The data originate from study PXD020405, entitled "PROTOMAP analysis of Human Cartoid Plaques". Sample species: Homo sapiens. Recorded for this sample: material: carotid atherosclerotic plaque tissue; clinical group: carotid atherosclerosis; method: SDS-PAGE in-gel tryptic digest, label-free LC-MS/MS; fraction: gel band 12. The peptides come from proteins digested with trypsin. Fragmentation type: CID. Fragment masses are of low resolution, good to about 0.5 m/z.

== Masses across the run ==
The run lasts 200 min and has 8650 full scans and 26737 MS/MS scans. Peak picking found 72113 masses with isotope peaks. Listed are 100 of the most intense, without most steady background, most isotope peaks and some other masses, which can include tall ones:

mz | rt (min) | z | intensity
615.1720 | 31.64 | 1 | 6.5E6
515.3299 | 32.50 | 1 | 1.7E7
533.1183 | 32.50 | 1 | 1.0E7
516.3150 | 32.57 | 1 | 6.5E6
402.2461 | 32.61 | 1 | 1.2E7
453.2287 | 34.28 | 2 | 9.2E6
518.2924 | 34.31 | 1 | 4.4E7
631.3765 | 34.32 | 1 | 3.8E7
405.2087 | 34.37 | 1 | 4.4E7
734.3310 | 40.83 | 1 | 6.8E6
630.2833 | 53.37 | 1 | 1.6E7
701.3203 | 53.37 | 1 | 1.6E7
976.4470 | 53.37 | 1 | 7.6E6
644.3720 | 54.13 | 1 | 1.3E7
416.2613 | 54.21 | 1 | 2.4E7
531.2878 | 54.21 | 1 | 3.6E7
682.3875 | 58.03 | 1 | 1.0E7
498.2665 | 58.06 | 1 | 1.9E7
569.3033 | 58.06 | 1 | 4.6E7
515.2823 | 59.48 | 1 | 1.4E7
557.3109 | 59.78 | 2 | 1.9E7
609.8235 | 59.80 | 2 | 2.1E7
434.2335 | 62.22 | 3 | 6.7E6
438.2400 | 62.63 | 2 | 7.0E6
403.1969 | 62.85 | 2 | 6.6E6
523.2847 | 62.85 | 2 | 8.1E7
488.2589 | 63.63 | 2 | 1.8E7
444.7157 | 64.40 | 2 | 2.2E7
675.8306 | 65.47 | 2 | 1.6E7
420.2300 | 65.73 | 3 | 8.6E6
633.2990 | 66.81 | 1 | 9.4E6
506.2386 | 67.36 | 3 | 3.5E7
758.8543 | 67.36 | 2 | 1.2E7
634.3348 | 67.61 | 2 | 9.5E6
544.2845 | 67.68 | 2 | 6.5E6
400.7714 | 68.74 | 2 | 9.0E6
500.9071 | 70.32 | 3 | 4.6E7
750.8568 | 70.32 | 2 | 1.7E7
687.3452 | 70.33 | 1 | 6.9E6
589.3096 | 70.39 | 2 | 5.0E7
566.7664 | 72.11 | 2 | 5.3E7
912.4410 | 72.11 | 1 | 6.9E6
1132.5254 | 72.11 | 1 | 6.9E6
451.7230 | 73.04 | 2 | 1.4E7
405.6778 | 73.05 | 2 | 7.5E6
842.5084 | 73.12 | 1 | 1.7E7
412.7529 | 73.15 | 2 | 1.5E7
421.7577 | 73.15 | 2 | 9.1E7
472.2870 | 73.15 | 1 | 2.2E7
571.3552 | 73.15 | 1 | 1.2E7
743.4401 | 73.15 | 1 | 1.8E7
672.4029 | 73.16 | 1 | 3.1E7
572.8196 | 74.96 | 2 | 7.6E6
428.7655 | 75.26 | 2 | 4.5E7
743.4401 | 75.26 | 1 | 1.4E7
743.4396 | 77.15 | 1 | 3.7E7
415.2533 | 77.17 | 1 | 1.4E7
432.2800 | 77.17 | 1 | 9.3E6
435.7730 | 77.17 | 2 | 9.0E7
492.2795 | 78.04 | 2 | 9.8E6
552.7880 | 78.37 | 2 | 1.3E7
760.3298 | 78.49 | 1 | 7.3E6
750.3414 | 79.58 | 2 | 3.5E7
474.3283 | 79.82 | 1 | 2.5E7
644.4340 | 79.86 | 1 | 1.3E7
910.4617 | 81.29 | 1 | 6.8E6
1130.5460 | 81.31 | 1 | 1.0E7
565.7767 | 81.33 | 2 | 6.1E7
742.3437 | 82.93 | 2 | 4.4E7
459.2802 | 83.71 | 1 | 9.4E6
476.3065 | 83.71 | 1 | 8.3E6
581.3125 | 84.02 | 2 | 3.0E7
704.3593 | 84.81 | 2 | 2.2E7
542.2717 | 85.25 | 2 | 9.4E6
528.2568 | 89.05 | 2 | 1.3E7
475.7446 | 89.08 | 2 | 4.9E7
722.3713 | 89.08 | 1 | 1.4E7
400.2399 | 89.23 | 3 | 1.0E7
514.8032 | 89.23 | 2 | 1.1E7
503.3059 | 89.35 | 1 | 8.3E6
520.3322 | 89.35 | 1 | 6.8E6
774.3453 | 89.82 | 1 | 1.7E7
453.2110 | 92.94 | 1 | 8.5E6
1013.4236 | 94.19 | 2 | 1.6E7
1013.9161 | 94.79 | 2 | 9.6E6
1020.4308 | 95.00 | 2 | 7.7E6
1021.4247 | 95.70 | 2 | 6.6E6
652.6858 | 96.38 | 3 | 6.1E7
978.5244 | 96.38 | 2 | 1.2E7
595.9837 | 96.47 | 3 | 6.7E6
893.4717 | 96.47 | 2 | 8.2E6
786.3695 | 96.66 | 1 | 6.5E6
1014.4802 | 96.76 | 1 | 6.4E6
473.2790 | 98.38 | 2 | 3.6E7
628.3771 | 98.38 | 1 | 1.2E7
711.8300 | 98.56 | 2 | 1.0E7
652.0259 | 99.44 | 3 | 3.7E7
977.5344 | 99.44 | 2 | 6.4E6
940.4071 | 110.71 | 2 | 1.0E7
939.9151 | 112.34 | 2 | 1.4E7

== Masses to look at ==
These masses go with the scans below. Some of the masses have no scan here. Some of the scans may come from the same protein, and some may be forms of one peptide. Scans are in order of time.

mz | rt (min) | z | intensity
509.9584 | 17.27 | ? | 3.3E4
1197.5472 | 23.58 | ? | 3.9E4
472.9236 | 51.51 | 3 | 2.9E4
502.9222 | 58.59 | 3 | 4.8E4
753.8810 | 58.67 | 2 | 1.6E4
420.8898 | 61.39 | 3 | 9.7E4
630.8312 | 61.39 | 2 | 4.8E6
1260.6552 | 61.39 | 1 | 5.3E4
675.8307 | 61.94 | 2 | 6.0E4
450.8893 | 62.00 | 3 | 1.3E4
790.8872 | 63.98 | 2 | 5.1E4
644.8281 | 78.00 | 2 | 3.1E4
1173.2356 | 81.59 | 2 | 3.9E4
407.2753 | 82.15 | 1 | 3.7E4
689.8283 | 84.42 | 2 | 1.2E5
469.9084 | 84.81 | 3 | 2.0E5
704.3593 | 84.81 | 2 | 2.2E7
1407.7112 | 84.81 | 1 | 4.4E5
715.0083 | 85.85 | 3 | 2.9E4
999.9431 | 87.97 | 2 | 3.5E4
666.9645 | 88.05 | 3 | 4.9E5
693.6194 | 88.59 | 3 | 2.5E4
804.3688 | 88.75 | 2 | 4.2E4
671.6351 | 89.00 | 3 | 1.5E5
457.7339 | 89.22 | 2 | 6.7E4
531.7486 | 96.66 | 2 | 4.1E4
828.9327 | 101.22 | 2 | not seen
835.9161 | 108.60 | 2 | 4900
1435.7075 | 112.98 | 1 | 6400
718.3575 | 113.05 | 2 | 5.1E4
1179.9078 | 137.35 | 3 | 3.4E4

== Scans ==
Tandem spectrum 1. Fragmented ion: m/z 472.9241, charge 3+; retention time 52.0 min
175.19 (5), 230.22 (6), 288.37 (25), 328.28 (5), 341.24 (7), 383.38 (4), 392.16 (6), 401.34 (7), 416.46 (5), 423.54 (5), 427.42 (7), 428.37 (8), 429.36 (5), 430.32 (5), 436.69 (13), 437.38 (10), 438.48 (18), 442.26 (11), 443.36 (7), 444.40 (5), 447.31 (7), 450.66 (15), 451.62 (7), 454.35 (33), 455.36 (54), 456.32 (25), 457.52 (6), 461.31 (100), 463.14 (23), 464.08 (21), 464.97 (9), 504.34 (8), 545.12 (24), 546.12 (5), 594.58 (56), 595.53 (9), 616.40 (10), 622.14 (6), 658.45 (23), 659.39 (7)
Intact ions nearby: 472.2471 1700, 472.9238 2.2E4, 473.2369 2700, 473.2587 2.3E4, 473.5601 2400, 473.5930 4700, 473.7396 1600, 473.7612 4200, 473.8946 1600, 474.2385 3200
Likeliest peptide: no peptide assigned

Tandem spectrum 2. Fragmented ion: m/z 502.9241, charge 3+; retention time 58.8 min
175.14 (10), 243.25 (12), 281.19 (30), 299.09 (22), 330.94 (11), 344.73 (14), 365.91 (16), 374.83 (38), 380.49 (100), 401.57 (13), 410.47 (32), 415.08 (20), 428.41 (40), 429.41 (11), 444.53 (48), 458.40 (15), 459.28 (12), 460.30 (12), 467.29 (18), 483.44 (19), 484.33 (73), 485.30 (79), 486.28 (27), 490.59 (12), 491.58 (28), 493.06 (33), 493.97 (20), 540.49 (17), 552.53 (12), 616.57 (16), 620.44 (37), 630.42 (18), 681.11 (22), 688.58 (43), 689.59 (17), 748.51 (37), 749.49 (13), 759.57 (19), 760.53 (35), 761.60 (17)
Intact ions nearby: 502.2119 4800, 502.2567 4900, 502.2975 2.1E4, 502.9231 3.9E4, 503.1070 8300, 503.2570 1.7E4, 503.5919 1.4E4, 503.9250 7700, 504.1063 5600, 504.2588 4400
Likeliest peptide: RSLAPYAQDTQEK
Match confidence: very high
From: Apolipoprotein A-IV (APOA4, P06727)
Peaks accounted for:
175.14 10 none
243.25 12 none
281.19 30 none
299.09 22 none
330.94 11 none
344.73 14 b6++
365.91 16 y6-H2O++
374.83 38 y6++
380.49 100 b7++
401.57 13 none
410.47 32 y7++
415.08 20 none
428.41 40 b4+
429.41 11 b4+ 13C
444.53 48 b8++
458.40 15 none
459.28 12 none
460.30 12 none
467.29 18 none
483.44 19 none
484.33 73 none
485.30 79 none
486.28 27 none
490.59 12 none
491.58 28 none
493.06 33 b9-H2O++
493.97 20 none
540.49 17 y9++
552.53 12 b10++
616.57 16 b11++
620.44 37 y5+
630.42 18 none
681.11 22 b12++
688.58 43 b6+
689.59 17 b6+ 13C
748.51 37 y6+
749.49 13 y6+ 13C
759.57 19 b7+
760.53 35 none
761.60 17 none

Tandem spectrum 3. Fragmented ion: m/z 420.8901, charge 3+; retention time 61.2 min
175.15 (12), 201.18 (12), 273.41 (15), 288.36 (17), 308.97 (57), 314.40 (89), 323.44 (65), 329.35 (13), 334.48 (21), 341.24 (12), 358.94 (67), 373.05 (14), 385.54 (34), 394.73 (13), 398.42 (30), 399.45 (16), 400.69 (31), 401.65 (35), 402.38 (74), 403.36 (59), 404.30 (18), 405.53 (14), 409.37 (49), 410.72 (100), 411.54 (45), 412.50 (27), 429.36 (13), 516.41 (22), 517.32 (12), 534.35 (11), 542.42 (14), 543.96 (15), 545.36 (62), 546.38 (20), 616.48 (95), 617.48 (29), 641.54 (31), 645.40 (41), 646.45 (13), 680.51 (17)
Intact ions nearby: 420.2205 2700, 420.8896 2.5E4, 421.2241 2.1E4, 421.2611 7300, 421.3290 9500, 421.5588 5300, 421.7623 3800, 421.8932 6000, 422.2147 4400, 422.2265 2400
Likeliest peptide: TQVSTQAEQLR
Match confidence: very high
From: Apolipoprotein A-IV (APOA4, P06727)
Peaks accounted for:
175.15 12 y1+
201.18 12 none
273.41 15 y4++
288.36 17 y2+
308.97 57 y5++
314.40 89 b6-H2O++
323.44 65 b6++
329.35 13 b3+
334.48 21 none
341.24 12 none
358.94 67 b7++
373.05 14 y6++
385.54 34 none
394.73 13 none
398.42 30 y3-H2O+ or b4-H2O+
399.45 16 none
400.69 31 none
401.65 35 none
402.38 74 none
403.36 59 none
404.30 18 none
405.53 14 none
409.37 49 none
410.72 100 none
411.54 45 none
412.50 27 none
429.36 13 none
516.41 22 y9++
517.32 12 none
534.35 11 none
542.42 14 none
543.96 15 b10++
545.36 62 y4+
546.38 20 y4+ 13C
616.48 95 y5+
617.48 29 y5+ 13C
641.54 31 none
645.40 41 b6+
646.45 13 b6+ 13C
680.51 17 none

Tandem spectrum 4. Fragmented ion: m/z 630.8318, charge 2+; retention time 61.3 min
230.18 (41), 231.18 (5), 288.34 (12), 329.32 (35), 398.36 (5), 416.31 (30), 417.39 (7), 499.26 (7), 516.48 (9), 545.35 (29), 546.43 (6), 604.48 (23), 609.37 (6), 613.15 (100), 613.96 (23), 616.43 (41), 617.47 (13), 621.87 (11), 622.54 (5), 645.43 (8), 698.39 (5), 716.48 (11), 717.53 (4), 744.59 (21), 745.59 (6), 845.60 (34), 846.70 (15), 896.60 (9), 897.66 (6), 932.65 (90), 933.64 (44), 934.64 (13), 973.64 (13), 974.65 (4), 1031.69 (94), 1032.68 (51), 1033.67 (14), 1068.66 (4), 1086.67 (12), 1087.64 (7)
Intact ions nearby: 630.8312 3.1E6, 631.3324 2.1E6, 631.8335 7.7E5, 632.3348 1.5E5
The same neutral mass as scan 3, in a different charge state and at about the same time. Recurring here: scan 3's b3+, b6+, y2+, y4+, y5+ and y9++.
Likeliest peptide: TQVSTQAEQLR
Match confidence: very high
From: Apolipoprotein A-IV (APOA4, P06727)
Peaks accounted for:
230.18 41 b2+
231.18 5 none
288.34 12 y2+
329.32 35 b3+
398.36 5 none
416.31 30 b4+ or y3+
417.39 7 none
499.26 7 b5-H2O+
516.48 9 y9++
545.35 29 y4+
546.43 6 y4+ 13C
604.48 23 none
609.37 6 none
613.15 100 none
613.96 23 none
616.43 41 y5+
617.47 13 y5+ 13C
621.87 11 parent-H2O++
622.54 5 none
645.43 8 b6+
698.39 5 b7-H2O+
716.48 11 b7+
717.53 4 b7+ 13C
744.59 21 y6+
745.59 6 y6+ 13C
845.60 34 y7+
846.70 15 y7+ 13C
896.60 9 none
897.66 6 none
932.65 90 y8+
933.64 44 y8+ 13C
934.64 13 none
973.64 13 b9+
974.65 4 b9+ 13C
1031.69 94 y9+
1032.68 51 y9+ 13C
1033.67 14 none
1068.66 4 b10-H2O+
1086.67 12 b10+
1087.64 7 b10+ 13C

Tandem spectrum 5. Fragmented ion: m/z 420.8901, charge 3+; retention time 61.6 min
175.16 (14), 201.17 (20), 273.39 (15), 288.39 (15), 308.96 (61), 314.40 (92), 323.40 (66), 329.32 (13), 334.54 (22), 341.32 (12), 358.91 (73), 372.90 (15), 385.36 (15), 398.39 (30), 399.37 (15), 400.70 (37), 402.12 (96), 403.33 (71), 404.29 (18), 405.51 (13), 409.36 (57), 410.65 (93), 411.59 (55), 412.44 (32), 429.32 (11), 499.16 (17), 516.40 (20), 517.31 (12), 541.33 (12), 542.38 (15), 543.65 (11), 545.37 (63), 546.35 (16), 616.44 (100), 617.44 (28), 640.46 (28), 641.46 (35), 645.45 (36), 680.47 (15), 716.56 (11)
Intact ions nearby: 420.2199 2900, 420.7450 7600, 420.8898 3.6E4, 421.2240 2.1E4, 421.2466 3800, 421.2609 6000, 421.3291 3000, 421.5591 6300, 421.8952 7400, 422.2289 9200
Same precursor as scan 3 and at about the same time. Shared peaks include scan 3's y1+, y2+, y4+, y4++, y5+, y5++, y6++ and y9++.
Likeliest peptide: TQVSTQAEQLR
Match confidence: very high
From: Apolipoprotein A-IV (APOA4, P06727)
Peaks accounted for:
175.16 14 y1+
201.17 20 none
273.39 15 y4++
288.39 15 y2+
308.96 61 y5++
314.40 92 b6-H2O++
323.40 66 b6++
329.32 13 b3+
334.54 22 none
341.32 12 none
358.91 73 b7++
372.90 15 y6++
385.36 15 none
398.39 30 y3-H2O+ or b4-H2O+
399.37 15 none
400.70 37 none
402.12 96 none
403.33 71 none
404.29 18 none
405.51 13 none
409.36 57 none
410.65 93 none
411.59 55 none
412.44 32 none
429.32 11 none
499.16 17 none
516.40 20 y9++
517.31 12 none
541.33 12 none
542.38 15 none
543.65 11 none
545.37 63 y4+
546.35 16 y4+ 13C
616.44 100 y5+
617.44 28 y5+ 13C
640.46 28 none
641.46 35 none
645.45 36 b6+
680.47 15 none
716.56 11 b7+

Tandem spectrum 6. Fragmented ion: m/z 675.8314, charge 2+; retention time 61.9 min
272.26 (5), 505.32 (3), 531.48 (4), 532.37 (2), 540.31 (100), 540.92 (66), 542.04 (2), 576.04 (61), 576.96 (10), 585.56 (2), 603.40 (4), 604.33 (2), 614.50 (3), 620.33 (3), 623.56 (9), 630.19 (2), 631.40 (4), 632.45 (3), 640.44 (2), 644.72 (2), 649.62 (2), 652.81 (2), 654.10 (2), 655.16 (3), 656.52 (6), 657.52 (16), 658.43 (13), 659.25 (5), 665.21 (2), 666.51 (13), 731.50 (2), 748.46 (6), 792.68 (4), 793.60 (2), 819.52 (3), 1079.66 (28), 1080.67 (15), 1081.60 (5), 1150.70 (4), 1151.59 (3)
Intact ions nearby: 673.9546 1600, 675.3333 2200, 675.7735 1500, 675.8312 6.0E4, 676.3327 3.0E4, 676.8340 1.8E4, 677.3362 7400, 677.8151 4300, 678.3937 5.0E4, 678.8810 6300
Compared with scan 2, this peptide measures about 156.10 Da lighter. Recurring here: scan 2's y5+, y6+ and y9++. Moved by the same mass: that scan's b4+ to 272.26 (b3+ here), b6+ to 532.37 (b5+ here).
Likeliest peptide: SLAPYAQDTQEK
Match confidence: very high
From: Apolipoprotein A-IV (APOA4, P06727)
Peaks accounted for:
272.26 5 b3+
505.32 3 y4+
531.48 4 none
532.37 2 b5+
540.31 100 y9++
540.92 66 none
542.04 2 none
576.04 61 y10++
576.96 10 none
585.56 2 none
603.40 4 none
604.33 2 none
614.50 3 none
620.33 3 y5+
623.56 9 y11-H2O++
630.19 2 none
631.40 4 none
632.45 3 none
640.44 2 none
644.72 2 none
649.62 2 none
652.81 2 none
654.10 2 none
655.16 3 none
656.52 6 none
657.52 16 none
658.43 13 none
659.25 5 none
665.21 2 none
666.51 13 none
731.50 2 b7+
748.46 6 y6+
792.68 4 none
793.60 2 none
819.52 3 y7+
1079.66 28 y9+
1080.67 15 y9+ 13C
1081.60 5 none
1150.70 4 y10+
1151.59 3 y10+ 13C

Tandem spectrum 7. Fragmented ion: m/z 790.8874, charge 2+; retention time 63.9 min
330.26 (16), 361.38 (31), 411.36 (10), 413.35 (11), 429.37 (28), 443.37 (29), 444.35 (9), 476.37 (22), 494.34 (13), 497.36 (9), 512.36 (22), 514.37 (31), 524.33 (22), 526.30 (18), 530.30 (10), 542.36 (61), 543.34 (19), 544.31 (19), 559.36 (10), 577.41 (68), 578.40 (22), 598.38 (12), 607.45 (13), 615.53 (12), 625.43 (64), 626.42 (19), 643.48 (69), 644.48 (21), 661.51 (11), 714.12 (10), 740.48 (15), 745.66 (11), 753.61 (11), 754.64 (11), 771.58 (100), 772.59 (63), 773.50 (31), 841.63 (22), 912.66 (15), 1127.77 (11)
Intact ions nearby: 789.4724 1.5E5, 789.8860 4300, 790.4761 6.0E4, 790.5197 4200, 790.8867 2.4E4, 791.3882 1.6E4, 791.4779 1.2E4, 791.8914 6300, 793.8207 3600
Likeliest peptide: not identified

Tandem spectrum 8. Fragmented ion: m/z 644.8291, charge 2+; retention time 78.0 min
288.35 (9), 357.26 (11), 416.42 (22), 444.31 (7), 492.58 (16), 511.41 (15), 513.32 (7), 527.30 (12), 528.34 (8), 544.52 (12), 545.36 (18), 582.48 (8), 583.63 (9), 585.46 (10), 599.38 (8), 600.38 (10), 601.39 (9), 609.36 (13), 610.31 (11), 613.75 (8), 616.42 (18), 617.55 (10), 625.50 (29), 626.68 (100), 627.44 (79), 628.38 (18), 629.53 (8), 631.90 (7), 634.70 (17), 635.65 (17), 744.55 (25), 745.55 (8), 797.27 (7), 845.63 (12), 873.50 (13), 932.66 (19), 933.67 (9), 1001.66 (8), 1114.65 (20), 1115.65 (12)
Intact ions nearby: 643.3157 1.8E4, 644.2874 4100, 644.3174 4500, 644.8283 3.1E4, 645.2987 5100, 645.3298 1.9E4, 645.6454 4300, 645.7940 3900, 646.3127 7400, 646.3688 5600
Relative to scan 4, the neutral mass is about 27.99 Da heavier. Recurring here: that scan's y2+, y5+, y6+, y7+ and y8+. Shifted by that mass: scan 4's b3+ to 357.26, b9+ to 1001.66, b10+ to 1114.65.
Likeliest peptide: (fo)-TQVSTQAEQLR
Match confidence: high
From: Apolipoprotein A-IV (APOA4, P06727)
Peaks accounted for:
288.35 9 y2+
357.26 11 b3+
416.42 22 y3+
444.31 7 b4+
492.58 16 none
511.41 15 none
513.32 7 none
527.30 12 b5-H2O+ or y4-H2O+
528.34 8 none
544.52 12 none
545.36 18 y4+ or b5+
582.48 8 none
583.63 9 none
585.46 10 none
599.38 8 y5-NH3+
600.38 10 none
601.39 9 none
609.36 13 none
610.31 11 none
613.75 8 none
616.42 18 y5+
617.55 10 none
625.50 29 none
626.68 100 none
627.44 79 none
628.38 18 none
629.53 8 none
631.90 7 none
634.70 17 none
635.65 17 none
744.55 25 y6+
745.55 8 y6+ 13C
797.27 7 none
845.63 12 y7+
873.50 13 b8+
932.66 19 y8+
933.67 9 y8+ 13C
1001.66 8 b9+
1114.65 20 b10+
1115.65 12 b10+ 13C

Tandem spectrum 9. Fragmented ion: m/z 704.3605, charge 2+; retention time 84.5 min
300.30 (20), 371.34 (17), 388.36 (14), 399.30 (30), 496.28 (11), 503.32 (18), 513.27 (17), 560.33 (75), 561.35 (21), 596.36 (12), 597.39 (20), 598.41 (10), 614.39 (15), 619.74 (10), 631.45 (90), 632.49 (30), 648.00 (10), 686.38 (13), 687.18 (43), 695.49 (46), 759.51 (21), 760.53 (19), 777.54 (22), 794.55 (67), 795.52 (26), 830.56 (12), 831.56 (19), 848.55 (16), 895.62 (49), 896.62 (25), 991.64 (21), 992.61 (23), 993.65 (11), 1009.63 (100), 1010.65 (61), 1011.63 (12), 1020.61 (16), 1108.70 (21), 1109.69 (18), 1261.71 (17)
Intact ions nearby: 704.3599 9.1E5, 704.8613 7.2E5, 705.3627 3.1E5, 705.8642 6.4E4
Likeliest peptide: LGEVNTYAGDLQK
Match confidence: very high
From: Apolipoprotein A-IV (APOA4, P06727)
Peaks accounted for:
300.30 20 b3+
371.34 17 a4+ or y3-NH3+
388.36 14 y3+
399.30 30 b4+
496.28 11 b5-NH3+
503.32 18 y4+
513.27 17 b5+
560.33 75 y5+
561.35 21 y5+ 13C
596.36 12 b6-H2O+
597.39 20 b6-NH3+
598.41 10 b6-NH3+ 13C
614.39 15 b6+
619.74 10 none
631.45 90 y6+
632.49 30 y6+ 13C
648.00 10 y12++
686.38 13 none
687.18 43 none
695.49 46 parent-H2O++
759.51 21 b7-H2O+
760.53 19 none
777.54 22 b7+
794.55 67 y7+
795.52 26 y7+ 13C
830.56 12 b8-H2O+
831.56 19 b8-NH3+
848.55 16 b8+
895.62 49 y8+
896.62 25 y8+ 13C
991.64 21 y9-H2O+
992.61 23 y9-NH3+ or a10+
993.65 11 none
1009.63 100 y9+
1010.65 61 y9+ 13C
1011.63 12 none
1020.61 16 b10+
1108.70 21 y10+
1109.69 18 y10+ 13C
1261.71 17 b12+

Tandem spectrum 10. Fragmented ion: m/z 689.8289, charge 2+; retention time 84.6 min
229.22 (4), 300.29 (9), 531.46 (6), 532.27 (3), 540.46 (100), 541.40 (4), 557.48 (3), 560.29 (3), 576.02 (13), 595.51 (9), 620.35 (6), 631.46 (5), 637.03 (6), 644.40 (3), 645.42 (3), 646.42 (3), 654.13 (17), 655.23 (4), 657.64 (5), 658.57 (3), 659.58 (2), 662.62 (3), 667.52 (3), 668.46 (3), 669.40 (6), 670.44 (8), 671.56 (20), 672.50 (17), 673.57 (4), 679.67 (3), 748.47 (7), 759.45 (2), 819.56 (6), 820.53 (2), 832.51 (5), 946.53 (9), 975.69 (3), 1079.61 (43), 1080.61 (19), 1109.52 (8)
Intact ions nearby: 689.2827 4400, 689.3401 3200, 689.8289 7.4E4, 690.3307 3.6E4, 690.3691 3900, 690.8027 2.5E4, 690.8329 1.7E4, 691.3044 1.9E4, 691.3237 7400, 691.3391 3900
Relative to scan 6, this peptide measures about 27.99 Da heavier. Recurring here: that scan's y5+, y6+, y7+, y9+, y9++ and y10++. Shifted by that mass: that scan's b3+ to 300.29, b5+ to 560.29, b7+ to 759.45.
Likeliest peptide: (fo)-SLAPYAQDTQEK
Match confidence: moderate
From: Apolipoprotein A-IV (APOA4, P06727), if the peptide is right
Peaks accounted for:
229.22 4 b2+
300.29 9 b3+
531.46 6 none
532.27 3 none
540.46 100 y9++
541.40 4 none
557.48 3 none
560.29 3 b5+
576.02 13 y10++
595.51 9 none
620.35 6 y5+
631.46 5 b6+
637.03 6 none
644.40 3 none
645.42 3 none
646.42 3 none
654.13 17 none
655.23 4 none
657.64 5 none
658.57 3 none
659.58 2 none
662.62 3 none
667.52 3 none
668.46 3 none
669.40 6 none
670.44 8 none
671.56 20 none
672.50 17 none
673.57 4 none
679.67 3 none
748.47 7 y6+
759.45 2 b7+
819.56 6 y7+
820.53 2 y7+ 13C
832.51 5 none
946.53 9 none
975.69 3 b9+
1079.61 43 y9+
1080.61 19 y9+ 13C
1109.52 8 none

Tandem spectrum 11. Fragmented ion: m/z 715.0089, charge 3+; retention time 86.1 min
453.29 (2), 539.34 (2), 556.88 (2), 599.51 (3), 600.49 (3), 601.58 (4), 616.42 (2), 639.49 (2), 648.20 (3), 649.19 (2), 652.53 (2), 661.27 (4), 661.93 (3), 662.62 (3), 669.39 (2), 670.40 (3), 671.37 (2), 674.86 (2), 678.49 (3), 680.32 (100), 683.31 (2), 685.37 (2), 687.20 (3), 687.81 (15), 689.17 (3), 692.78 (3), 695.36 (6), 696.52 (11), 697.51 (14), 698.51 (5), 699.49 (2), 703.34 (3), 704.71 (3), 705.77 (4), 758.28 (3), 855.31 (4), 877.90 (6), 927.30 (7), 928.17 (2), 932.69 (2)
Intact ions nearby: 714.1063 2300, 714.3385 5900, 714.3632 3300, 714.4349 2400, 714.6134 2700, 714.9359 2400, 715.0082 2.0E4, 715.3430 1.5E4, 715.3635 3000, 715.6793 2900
Likeliest peptide: ARGVGKDLTGTC(cam)ETEAYWK with an M+1 precursor
Match confidence: low
Also possible: YDFIEIRDGDSESADLLGK - very low
Another sequence also explains some of the peaks.
From: Apolipoprotein L6 (APOL6, Q9BWW8), if the peptide is right
Fragments explained for the leading candidate:
453.29 2 none
539.34 2 none
556.88 2 none
599.51 3 none
600.49 3 none
601.58 4 none
616.42 2 none
639.49 2 none
648.20 3 none
649.19 2 none
652.53 2 none
661.27 4 none
661.93 3 none
662.62 3 none
669.39 2 none
670.40 3 none
671.37 2 none
674.86 2 none
678.49 3 none
680.32 100 none
683.31 2 none
685.37 2 none
687.20 3 none
687.81 15 none
689.17 3 none
692.78 3 none
695.36 6 none
696.52 11 y5+
697.51 14 none
698.51 5 none
699.49 2 none
703.34 3 none
704.71 3 none
705.77 4 none
758.28 3 none
855.31 4 none
877.90 6 none
927.30 7 none
928.17 2 none
932.69 2 none

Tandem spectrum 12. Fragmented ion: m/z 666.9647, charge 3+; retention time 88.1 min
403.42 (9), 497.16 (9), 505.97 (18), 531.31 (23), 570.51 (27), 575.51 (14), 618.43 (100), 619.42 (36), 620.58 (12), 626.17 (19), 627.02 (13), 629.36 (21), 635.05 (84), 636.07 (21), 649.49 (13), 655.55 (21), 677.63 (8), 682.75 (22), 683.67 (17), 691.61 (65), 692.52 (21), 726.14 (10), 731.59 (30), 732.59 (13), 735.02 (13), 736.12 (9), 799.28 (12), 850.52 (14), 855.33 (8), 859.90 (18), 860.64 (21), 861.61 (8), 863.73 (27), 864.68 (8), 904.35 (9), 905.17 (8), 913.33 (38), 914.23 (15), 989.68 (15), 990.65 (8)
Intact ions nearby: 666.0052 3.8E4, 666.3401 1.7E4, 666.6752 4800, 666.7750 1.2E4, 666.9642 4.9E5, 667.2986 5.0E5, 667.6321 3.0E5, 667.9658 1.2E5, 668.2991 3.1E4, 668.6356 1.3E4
Likeliest peptide: NPC(cam)HNGGLC(cam)EEISQEVR
Match confidence: very high
From: Lactadherin (MFGE8, Q08431)
Peaks accounted for:
403.42 9 y3+
497.16 9 none
505.97 18 b9++
531.31 23 y4+
570.51 27 b10++
575.51 14 y9++
618.43 100 y5+
619.42 36 y5+ 13C
620.58 12 none
626.17 19 none
627.02 13 none
629.36 21 y16+++
635.05 84 b11++
636.07 21 none
649.49 13 none
655.55 21 none
677.63 8 none
682.75 22 none
683.67 17 none
691.61 65 b12++
692.52 21 none
726.14 10 b13-H2O++
731.59 30 y6+
732.59 13 y6+ 13C
735.02 13 b13++
736.12 9 none
799.28 12 b14++
850.52 14 b8+
855.33 8 none
859.90 18 none
860.64 21 y7+
861.61 8 y7+ 13C
863.73 27 b15++
864.68 8 none
904.35 9 none
905.17 8 none
913.33 38 b16++
914.23 15 none
989.68 15 y8+
990.65 8 y8+ 13C

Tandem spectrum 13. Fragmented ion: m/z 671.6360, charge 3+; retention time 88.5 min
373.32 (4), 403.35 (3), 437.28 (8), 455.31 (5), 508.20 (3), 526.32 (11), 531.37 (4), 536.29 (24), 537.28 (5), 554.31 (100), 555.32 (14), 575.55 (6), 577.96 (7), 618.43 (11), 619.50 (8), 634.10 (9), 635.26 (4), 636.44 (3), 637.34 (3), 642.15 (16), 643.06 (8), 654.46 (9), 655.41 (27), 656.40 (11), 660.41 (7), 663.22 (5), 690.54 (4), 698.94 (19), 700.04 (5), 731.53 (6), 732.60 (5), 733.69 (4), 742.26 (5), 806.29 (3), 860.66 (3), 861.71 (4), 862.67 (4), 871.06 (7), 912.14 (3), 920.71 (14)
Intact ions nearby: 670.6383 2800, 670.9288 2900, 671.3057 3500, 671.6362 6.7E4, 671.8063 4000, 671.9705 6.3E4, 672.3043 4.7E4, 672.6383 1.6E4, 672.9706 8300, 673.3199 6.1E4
Relative to scan 12, the neutral mass is about 14.01 Da heavier. The peaks in common include scan 12's y3+, y4+, y5+ and y6+. Shifted by that mass, divided by the ion's charge: that scan's b11++ to 642.15.
Likeliest peptide: NPC(pam)HNGGLC(cam)EEISQEVR
Match confidence: moderate
From: Lactadherin (MFGE8, Q08431), if the peptide is right
Peaks accounted for:
373.32 4 none
403.35 3 y3+
437.28 8 none
455.31 5 none
508.20 3 none
526.32 11 none
531.37 4 y4+
536.29 24 none
537.28 5 none
554.31 100 none
555.32 14 none
575.55 6 none
577.96 7 none
618.43 11 y5+
619.50 8 none
634.10 9 none
635.26 4 none
636.44 3 none
637.34 3 b5+
642.15 16 b11++
643.06 8 none
654.46 9 none
655.41 27 none
656.40 11 none
660.41 7 y11++
663.22 5 none
690.54 4 none
698.94 19 none
700.04 5 none
731.53 6 y6+
732.60 5 none
733.69 4 none
742.26 5 none
806.29 3 none
860.66 3 none
861.71 4 none
862.67 4 none
871.06 7 none
912.14 3 none
920.71 14 none

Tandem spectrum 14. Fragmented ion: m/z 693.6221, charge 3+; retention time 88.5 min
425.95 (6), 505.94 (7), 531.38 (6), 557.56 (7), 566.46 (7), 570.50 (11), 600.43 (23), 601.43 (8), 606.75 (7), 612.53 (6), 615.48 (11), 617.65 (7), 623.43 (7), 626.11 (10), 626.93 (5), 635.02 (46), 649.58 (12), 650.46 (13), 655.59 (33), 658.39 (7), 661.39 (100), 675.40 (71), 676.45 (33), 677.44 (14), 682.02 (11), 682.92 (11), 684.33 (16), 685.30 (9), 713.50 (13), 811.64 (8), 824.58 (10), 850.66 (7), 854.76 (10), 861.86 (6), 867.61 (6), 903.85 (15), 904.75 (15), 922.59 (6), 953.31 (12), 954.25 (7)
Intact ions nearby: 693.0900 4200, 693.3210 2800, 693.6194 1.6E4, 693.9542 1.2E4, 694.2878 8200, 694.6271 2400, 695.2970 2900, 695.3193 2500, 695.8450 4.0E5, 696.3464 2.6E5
Relative to scan 12, the neutral mass is about 79.97 Da heavier. Shared peaks include scan 12's b9++, b10++, b11++ and y4+. Shifted by that mass, divided by the ion's charge: that scan's b16++ to 953.31, y9++ to 615.48, y16+++ to 655.59.
Likeliest peptide: NPC(cam)HNGGLC(cam)EEIS(ph)QEVR
Match confidence: high
From: Lactadherin (MFGE8, Q08431)
Peaks accounted for:
425.95 6 b8++
505.94 7 b9++
531.38 6 y4+
557.56 7 none
566.46 7 y9-H3PO4++
570.50 11 b10++
600.43 23 y5-H3PO4+
601.43 8 y5-H3PO4+ 13C
606.75 7 none
612.53 6 none
615.48 11 y9++
617.65 7 none
623.43 7 none
626.11 10 none
626.93 5 none
635.02 46 b11++
649.58 12 none
650.46 13 none
655.59 33 y16+++
658.39 7 none
661.39 100 parent-H3PO4+++
675.40 71 none
676.45 33 none
677.44 14 none
682.02 11 none
682.92 11 none
684.33 16 none
685.30 9 none
713.50 13 y6-H3PO4+
811.64 8 none
824.58 10 none
850.66 7 none
854.76 10 y14++ or b15-H3PO4++
861.86 6 none
867.61 6 none
903.85 15 none
904.75 15 none
922.59 6 none
953.31 12 b16++
954.25 7 none

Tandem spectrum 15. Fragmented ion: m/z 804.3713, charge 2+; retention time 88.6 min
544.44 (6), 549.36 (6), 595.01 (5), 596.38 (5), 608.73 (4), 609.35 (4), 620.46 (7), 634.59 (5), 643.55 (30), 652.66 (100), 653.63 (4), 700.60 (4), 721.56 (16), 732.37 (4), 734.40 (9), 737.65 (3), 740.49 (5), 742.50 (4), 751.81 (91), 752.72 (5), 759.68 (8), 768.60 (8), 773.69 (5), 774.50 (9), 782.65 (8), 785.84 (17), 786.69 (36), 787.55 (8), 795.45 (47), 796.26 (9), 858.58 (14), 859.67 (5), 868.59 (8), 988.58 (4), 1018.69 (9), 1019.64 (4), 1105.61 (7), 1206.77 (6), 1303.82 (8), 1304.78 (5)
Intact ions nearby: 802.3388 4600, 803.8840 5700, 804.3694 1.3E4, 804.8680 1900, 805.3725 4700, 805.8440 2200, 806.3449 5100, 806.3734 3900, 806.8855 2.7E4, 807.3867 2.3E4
Likeliest peptide: (fo)-LYPTSC(cam)HTAC(cam)TLR
Match confidence: high
From: Lactadherin (MFGE8, Q08431)
Peaks accounted for:
544.44 6 none
549.36 6 y4+
595.01 5 none
596.38 5 none
608.73 4 none
609.35 4 none
620.46 7 y5+
634.59 5 none
643.55 30 y11-H2O++
652.66 100 y11++
653.63 4 none
700.60 4 none
721.56 16 y6+
732.37 4 b6-H2O+
734.40 9 none
737.65 3 none
740.49 5 none
742.50 4 none
751.81 91 none
752.72 5 none
759.68 8 none
768.60 8 none
773.69 5 none
774.50 9 none
782.65 8 none
785.84 17 none
786.69 36 none
787.55 8 none
795.45 47 parent-H2O++
796.26 9 none
858.58 14 y7+
859.67 5 y7+ 13C
868.59 8 none
988.58 4 b8+
1018.69 9 y8+
1019.64 4 y8+ 13C
1105.61 7 y9+
1206.77 6 y10+
1303.82 8 y11+
1304.78 5 y11+ 13C

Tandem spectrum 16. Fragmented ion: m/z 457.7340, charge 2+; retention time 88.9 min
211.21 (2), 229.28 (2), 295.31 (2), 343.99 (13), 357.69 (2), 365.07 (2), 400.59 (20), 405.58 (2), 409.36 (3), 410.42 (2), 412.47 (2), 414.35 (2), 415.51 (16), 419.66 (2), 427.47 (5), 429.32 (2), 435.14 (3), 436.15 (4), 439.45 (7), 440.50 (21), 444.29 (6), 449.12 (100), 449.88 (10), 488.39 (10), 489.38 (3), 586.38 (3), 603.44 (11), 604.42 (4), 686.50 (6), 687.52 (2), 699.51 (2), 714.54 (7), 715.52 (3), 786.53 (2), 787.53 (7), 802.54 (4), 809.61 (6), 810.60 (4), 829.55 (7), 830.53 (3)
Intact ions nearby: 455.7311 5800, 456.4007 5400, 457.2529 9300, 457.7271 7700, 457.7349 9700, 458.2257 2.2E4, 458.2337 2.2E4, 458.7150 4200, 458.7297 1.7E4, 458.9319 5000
Likeliest peptide: IDNQSQPL
Match confidence: low
From: Tropomodulin-1 (TMOD1, P28289), if the peptide is right
Peaks accounted for:
211.21 2 none
229.28 2 none
295.31 2 none
343.99 13 none
357.69 2 none
365.07 2 none
400.59 20 none
405.58 2 none
409.36 3 none
410.42 2 none
412.47 2 none
414.35 2 none
415.51 16 none
419.66 2 none
427.47 5 none
429.32 2 none
435.14 3 none
436.15 4 none
439.45 7 none
440.50 21 none
444.29 6 y4+
449.12 100 parent-H2O++
449.88 10 none
488.39 10 none
489.38 3 none
586.38 3 none
603.44 11 none
604.42 4 none
686.50 6 none
687.52 2 none
699.51 2 none
714.54 7 none
715.52 3 none
786.53 2 none
787.53 7 none
802.54 4 none
809.61 6 none
810.60 4 none
829.55 7 none
830.53 3 none

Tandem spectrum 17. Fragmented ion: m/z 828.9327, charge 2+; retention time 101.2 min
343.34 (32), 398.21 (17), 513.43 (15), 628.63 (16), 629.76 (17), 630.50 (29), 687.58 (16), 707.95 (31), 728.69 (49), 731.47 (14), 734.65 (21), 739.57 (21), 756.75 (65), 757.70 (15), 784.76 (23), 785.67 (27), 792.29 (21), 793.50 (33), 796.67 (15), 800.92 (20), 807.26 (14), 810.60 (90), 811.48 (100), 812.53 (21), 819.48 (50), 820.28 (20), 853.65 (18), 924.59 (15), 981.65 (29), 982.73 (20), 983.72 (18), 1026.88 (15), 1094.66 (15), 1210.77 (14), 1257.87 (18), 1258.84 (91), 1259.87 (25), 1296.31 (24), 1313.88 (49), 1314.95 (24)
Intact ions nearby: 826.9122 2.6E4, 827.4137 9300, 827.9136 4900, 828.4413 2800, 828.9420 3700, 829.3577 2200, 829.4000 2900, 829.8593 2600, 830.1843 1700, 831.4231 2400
Likeliest peptide: TVM(ox)VN(deam)IENPEGIPVK
Match confidence: very low
Also possible: TVM(ox)VNIEN(deam)PEGIPVK - very low
The peaks do not settle the modification site.
From: Complement C3 (C3, P01024), if the peptide is right
Fragments explained for the leading candidate:
343.34 32 y3+
398.21 17 none
513.43 15 y5+
628.63 16 none
629.76 17 none
630.50 29 none
687.58 16 none
707.95 31 none
728.69 49 none
731.47 14 none
734.65 21 none
739.57 21 y7+
756.75 65 none
757.70 15 none
784.76 23 none
785.67 27 none
792.29 21 none
793.50 33 none
796.67 15 none
800.92 20 none
807.26 14 none
810.60 90 none
811.48 100 none
812.53 21 none
819.48 50 parent-H2O++
820.28 20 none
853.65 18 y8+
924.59 15 none
981.65 29 none
982.73 20 none
983.72 18 none
1026.88 15 none
1094.66 15 none
1210.77 14 y11+
1257.87 18 none
1258.84 91 none
1259.87 25 none
1296.31 24 none
1313.88 49 none
1314.95 24 none

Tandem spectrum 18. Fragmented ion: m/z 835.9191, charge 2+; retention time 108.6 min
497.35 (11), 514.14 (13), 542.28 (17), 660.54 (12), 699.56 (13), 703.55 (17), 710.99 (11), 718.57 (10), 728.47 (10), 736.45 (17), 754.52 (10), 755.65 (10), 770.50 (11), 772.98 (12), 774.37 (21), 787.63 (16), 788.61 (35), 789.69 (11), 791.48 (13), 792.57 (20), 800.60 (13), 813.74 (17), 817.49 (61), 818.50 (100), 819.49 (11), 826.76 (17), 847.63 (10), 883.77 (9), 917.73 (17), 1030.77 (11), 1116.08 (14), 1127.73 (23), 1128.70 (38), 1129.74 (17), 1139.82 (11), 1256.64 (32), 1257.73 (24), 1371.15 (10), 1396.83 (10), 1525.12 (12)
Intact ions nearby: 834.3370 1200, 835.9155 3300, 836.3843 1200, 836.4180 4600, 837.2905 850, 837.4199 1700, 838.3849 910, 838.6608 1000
Likeliest peptide: TLSLPELEQQQEQQ
Match confidence: very high
From: Apolipoprotein A-IV (APOA4, P06727)
Peaks accounted for:
497.35 11 none
514.14 13 none
542.28 17 none
660.54 12 y5+
699.56 13 none
703.55 17 none
710.99 11 none
718.57 10 none
728.47 10 none
736.45 17 none
754.52 10 b7+
755.65 10 none
770.50 11 y6-H2O+
772.98 12 none
774.37 21 none
787.63 16 none
788.61 35 y6+
789.69 11 y6+ 13C
791.48 13 none
792.57 20 none
800.60 13 none
813.74 17 none
817.49 61 none
818.50 100 none
819.49 11 none
826.76 17 none
847.63 10 none
883.77 9 b8+
917.73 17 y7+
1030.77 11 y8+
1116.08 14 none
1127.73 23 none
1128.70 38 none
1129.74 17 none
1139.82 11 b10+
1256.64 32 y10+
1257.73 24 y10+ 13C
1371.15 10 none
1396.83 10 b12+
1525.12 12 b13+

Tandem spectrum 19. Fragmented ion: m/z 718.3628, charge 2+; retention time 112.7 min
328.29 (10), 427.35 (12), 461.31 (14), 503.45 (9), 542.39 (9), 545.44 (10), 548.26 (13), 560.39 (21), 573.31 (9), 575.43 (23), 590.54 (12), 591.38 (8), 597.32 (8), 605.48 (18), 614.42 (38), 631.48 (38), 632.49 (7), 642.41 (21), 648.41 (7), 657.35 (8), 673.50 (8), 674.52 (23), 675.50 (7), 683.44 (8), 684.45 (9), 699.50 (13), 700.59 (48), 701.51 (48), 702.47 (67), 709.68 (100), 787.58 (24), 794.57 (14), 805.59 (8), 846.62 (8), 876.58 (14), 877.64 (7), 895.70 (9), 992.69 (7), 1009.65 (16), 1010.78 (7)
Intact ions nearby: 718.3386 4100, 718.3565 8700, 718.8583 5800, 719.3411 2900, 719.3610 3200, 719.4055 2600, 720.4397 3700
Compared with scan 9, the neutral mass is about 28.00 Da heavier. Shared peaks include scan 9's y4+, y5+, y6+, y7+, y8+ and y9+. Shifted by that mass: scan 9's b3+ to 328.29, b4+ to 427.35, b6+ to 642.41, b7+ to 805.59, b8+ to 876.58.
Likeliest peptide: (fo)-LGEVNTYAGDLQK
Match confidence: high
From: Apolipoprotein A-IV (APOA4, P06727)
Peaks accounted for:
328.29 10 b3+
427.35 12 b4+
461.31 14 none
503.45 9 y4+
542.39 9 y5-H2O+
545.44 10 none
548.26 13 none
560.39 21 y5+
573.31 9 none
575.43 23 none
590.54 12 none
591.38 8 none
597.32 8 none
605.48 18 none
614.42 38 y6-NH3+ or a6+
631.48 38 y6+
632.49 7 y6+ 13C
642.41 21 b6+
648.41 7 none
657.35 8 none
673.50 8 none
674.52 23 none
675.50 7 none
683.44 8 none
684.45 9 none
699.50 13 none
700.59 48 none
701.51 48 none
702.47 67 none
709.68 100 parent-H2O++
787.58 24 b7-H2O+
794.57 14 y7+
805.59 8 b7+
846.62 8 none
876.58 14 b8+
877.64 7 none
895.70 9 y8+
992.69 7 y9-NH3+
1009.65 16 y9+
1010.78 7 y9+ 13C

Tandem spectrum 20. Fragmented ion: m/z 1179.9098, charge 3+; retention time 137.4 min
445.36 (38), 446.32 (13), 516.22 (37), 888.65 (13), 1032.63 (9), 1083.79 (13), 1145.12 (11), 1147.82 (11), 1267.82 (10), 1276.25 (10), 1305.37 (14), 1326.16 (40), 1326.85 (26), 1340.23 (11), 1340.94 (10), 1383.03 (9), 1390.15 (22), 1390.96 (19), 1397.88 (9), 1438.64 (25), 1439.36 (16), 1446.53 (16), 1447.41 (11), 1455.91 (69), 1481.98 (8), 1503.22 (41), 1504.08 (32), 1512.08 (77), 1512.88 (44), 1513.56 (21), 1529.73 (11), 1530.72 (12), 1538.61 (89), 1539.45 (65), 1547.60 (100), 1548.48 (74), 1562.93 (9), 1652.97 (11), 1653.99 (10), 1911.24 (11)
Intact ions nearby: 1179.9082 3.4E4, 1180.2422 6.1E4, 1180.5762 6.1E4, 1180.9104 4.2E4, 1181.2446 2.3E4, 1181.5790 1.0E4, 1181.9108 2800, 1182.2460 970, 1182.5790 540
Likeliest peptide: TLSLPELEQQQEQQQEQQQEQVQMLAPLES
Match confidence: low
From: Apolipoprotein A-IV (APOA4, P06727), if the peptide is right
Peaks accounted for:
445.36 38 y4+
446.32 13 y4+ 13C
516.22 37 y5+
888.65 13 y8+
1032.63 9 none
1083.79 13 b18++
1145.12 11 none
1147.82 11 b19++
1267.82 10 b11+
1276.25 10 b21++
1305.37 14 none
1326.16 40 none
1326.85 26 none
1340.23 11 none
1340.94 10 none
1383.03 9 none
1390.15 22 b23++
1390.96 19 none
1397.88 9 none
1438.64 25 none
1439.36 16 none
1446.53 16 b24-H2O++
1447.41 11 none
1455.91 69 none
1481.98 8 none
1503.22 41 b25-H2O++
1504.08 32 none
1512.08 77 b25++
1512.88 44 none
1513.56 21 none
1529.73 11 none
1530.72 12 none
1538.61 89 b26-H2O++
1539.45 65 none
1547.60 100 b26++
1548.48 74 none
1562.93 9 none
1652.97 11 b14+
1653.99 10 b14+ 13C
1911.24 11 none

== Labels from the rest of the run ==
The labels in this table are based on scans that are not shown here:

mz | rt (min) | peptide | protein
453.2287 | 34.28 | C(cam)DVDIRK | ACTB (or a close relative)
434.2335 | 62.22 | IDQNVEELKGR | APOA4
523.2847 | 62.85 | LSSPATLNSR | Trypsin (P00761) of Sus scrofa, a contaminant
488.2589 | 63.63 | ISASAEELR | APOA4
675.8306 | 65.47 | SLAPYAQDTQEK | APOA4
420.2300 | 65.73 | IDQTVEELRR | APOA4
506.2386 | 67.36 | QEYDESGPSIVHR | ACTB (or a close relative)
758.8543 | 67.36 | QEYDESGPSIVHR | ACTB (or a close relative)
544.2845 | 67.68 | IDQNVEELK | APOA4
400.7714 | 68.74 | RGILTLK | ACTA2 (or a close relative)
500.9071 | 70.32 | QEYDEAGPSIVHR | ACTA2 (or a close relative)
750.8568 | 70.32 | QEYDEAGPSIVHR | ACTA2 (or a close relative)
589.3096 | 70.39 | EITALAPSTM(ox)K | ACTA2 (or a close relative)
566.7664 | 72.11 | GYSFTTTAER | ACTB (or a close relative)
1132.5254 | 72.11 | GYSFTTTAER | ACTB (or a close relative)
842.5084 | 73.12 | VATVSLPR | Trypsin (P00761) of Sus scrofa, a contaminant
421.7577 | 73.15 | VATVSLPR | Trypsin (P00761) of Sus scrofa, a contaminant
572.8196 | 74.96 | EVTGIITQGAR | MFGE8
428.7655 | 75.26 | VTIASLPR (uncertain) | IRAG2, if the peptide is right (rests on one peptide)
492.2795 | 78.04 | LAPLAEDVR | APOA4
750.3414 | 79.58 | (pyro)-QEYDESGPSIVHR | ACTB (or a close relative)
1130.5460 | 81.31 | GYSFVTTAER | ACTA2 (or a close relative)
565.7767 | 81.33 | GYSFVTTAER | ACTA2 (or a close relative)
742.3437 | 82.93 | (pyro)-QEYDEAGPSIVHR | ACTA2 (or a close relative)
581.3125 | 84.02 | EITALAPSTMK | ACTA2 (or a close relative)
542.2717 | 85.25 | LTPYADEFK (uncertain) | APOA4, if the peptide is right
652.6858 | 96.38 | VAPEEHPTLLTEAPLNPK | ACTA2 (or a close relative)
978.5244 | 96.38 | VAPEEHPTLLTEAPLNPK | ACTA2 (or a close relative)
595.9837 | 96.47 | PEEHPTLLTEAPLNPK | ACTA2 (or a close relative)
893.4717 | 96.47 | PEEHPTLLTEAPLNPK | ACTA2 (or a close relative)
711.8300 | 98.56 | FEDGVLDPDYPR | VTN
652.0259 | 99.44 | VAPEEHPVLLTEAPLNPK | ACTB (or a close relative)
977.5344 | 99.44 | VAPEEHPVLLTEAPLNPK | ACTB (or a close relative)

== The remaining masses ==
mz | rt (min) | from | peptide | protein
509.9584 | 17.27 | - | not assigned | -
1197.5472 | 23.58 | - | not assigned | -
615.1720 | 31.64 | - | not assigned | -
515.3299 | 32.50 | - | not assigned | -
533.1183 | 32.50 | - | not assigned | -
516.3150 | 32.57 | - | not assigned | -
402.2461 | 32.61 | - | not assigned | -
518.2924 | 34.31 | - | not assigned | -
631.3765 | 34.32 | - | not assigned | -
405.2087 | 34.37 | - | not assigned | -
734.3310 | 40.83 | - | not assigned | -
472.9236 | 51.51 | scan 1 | not assigned | -
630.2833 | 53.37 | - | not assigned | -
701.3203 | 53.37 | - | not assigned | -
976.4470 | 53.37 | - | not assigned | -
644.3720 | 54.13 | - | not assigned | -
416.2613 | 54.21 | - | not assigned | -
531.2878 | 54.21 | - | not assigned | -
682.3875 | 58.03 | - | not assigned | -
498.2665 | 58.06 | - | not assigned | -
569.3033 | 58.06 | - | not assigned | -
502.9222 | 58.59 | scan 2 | RSLAPYAQDTQEK | APOA4
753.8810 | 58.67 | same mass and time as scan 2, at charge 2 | RSLAPYAQDTQEK | APOA4
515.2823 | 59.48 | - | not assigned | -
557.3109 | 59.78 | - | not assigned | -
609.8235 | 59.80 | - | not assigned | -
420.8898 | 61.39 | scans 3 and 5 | TQVSTQAEQLR | APOA4
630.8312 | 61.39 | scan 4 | TQVSTQAEQLR | APOA4
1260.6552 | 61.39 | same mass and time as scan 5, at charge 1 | TQVSTQAEQLR | APOA4
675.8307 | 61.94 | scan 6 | SLAPYAQDTQEK | APOA4
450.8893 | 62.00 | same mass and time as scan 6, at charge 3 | SLAPYAQDTQEK | APOA4
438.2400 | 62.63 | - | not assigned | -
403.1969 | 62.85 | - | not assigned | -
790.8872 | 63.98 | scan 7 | not assigned | -
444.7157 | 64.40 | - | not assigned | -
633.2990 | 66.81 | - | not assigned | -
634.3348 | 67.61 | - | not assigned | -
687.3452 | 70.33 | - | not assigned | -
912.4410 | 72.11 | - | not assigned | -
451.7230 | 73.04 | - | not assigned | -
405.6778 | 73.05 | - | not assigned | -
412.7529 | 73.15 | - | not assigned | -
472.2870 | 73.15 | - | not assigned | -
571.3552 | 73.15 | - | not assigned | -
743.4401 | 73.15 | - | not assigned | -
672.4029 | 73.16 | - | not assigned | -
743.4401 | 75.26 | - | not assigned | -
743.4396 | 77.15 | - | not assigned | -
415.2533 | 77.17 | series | likely an ethoxylated polymer, in a series 44.026 Da apart in neutral mass | -
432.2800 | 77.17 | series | likely an ethoxylated polymer, in a series 44.026 Da apart in neutral mass | -
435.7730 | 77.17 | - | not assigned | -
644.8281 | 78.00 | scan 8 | (fo)-TQVSTQAEQLR | APOA4
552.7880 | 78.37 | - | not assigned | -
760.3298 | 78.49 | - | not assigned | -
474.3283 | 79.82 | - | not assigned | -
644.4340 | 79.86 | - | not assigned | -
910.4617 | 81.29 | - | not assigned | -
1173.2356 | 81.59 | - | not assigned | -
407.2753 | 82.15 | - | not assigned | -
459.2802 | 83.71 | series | likely an ethoxylated polymer, in a series 44.026 Da apart in neutral mass | -
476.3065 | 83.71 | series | likely an ethoxylated polymer, in a series 44.026 Da apart in neutral mass | -
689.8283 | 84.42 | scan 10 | (fo)-SLAPYAQDTQEK (uncertain) | APOA4, if the peptide is right
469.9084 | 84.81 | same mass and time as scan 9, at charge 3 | LGEVNTYAGDLQK | APOA4
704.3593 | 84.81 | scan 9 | LGEVNTYAGDLQK | APOA4
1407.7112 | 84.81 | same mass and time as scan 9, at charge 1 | LGEVNTYAGDLQK | APOA4
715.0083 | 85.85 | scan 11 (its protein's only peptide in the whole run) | ARGVGKDLTGTC(cam)ETEAYWK with an M+1 precursor (uncertain) | APOL6, if the peptide is right (rests on one peptide)
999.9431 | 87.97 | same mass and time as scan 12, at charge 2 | NPC(cam)HNGGLC(cam)EEISQEVR | MFGE8
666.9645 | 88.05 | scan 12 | NPC(cam)HNGGLC(cam)EEISQEVR | MFGE8
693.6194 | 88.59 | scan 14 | NPC(cam)HNGGLC(cam)EEIS(ph)QEVR | MFGE8
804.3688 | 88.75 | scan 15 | (fo)-LYPTSC(cam)HTAC(cam)TLR | MFGE8
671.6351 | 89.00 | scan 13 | NPC(pam)HNGGLC(cam)EEISQEVR (uncertain) | MFGE8, if the peptide is right
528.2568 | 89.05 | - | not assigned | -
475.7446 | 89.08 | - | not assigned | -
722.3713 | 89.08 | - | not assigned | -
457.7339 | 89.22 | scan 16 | IDNQSQPL (uncertain) | TMOD1, if the peptide is right
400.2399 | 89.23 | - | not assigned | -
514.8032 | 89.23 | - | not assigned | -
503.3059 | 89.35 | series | likely an ethoxylated polymer, in a series 44.026 Da apart in neutral mass | -
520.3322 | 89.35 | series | likely an ethoxylated polymer, in a series 44.026 Da apart in neutral mass | -
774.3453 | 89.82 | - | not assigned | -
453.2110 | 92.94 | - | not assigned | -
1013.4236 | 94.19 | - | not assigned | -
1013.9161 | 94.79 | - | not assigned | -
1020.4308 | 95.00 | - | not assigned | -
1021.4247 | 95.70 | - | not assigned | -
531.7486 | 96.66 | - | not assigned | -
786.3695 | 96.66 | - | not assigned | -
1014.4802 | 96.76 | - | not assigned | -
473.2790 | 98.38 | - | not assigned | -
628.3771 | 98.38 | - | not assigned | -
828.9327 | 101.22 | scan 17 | TVM(ox)VN(deam)IENPEGIPVK (only a guess) | C3, if the peptide is right
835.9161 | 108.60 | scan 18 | TLSLPELEQQQEQQ | APOA4
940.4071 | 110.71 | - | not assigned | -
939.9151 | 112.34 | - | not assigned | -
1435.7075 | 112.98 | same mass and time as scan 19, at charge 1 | (fo)-LGEVNTYAGDLQK | APOA4
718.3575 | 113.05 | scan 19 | (fo)-LGEVNTYAGDLQK | APOA4
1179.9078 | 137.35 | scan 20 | TLSLPELEQQQEQQQEQQQEQVQMLAPLES (uncertain) | APOA4, if the peptide is right

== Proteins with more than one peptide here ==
- Scans 2, 3, 4, 5, 6, 8, 9, 18 and 19: 5 peptides of Apolipoprotein A-IV (APOA4, P06727). These scans cover residues 66-78, 144-154, 221-233 and 367-380 of its 396 residues. Scans 10 and 20 may belong here too.
- Scans 12, 14 and 15: 2 peptides of Lactadherin (MFGE8, Q08431). These scans cover residues 30-46 and 207-219 of its 387 residues. Scan 13 may belong here too.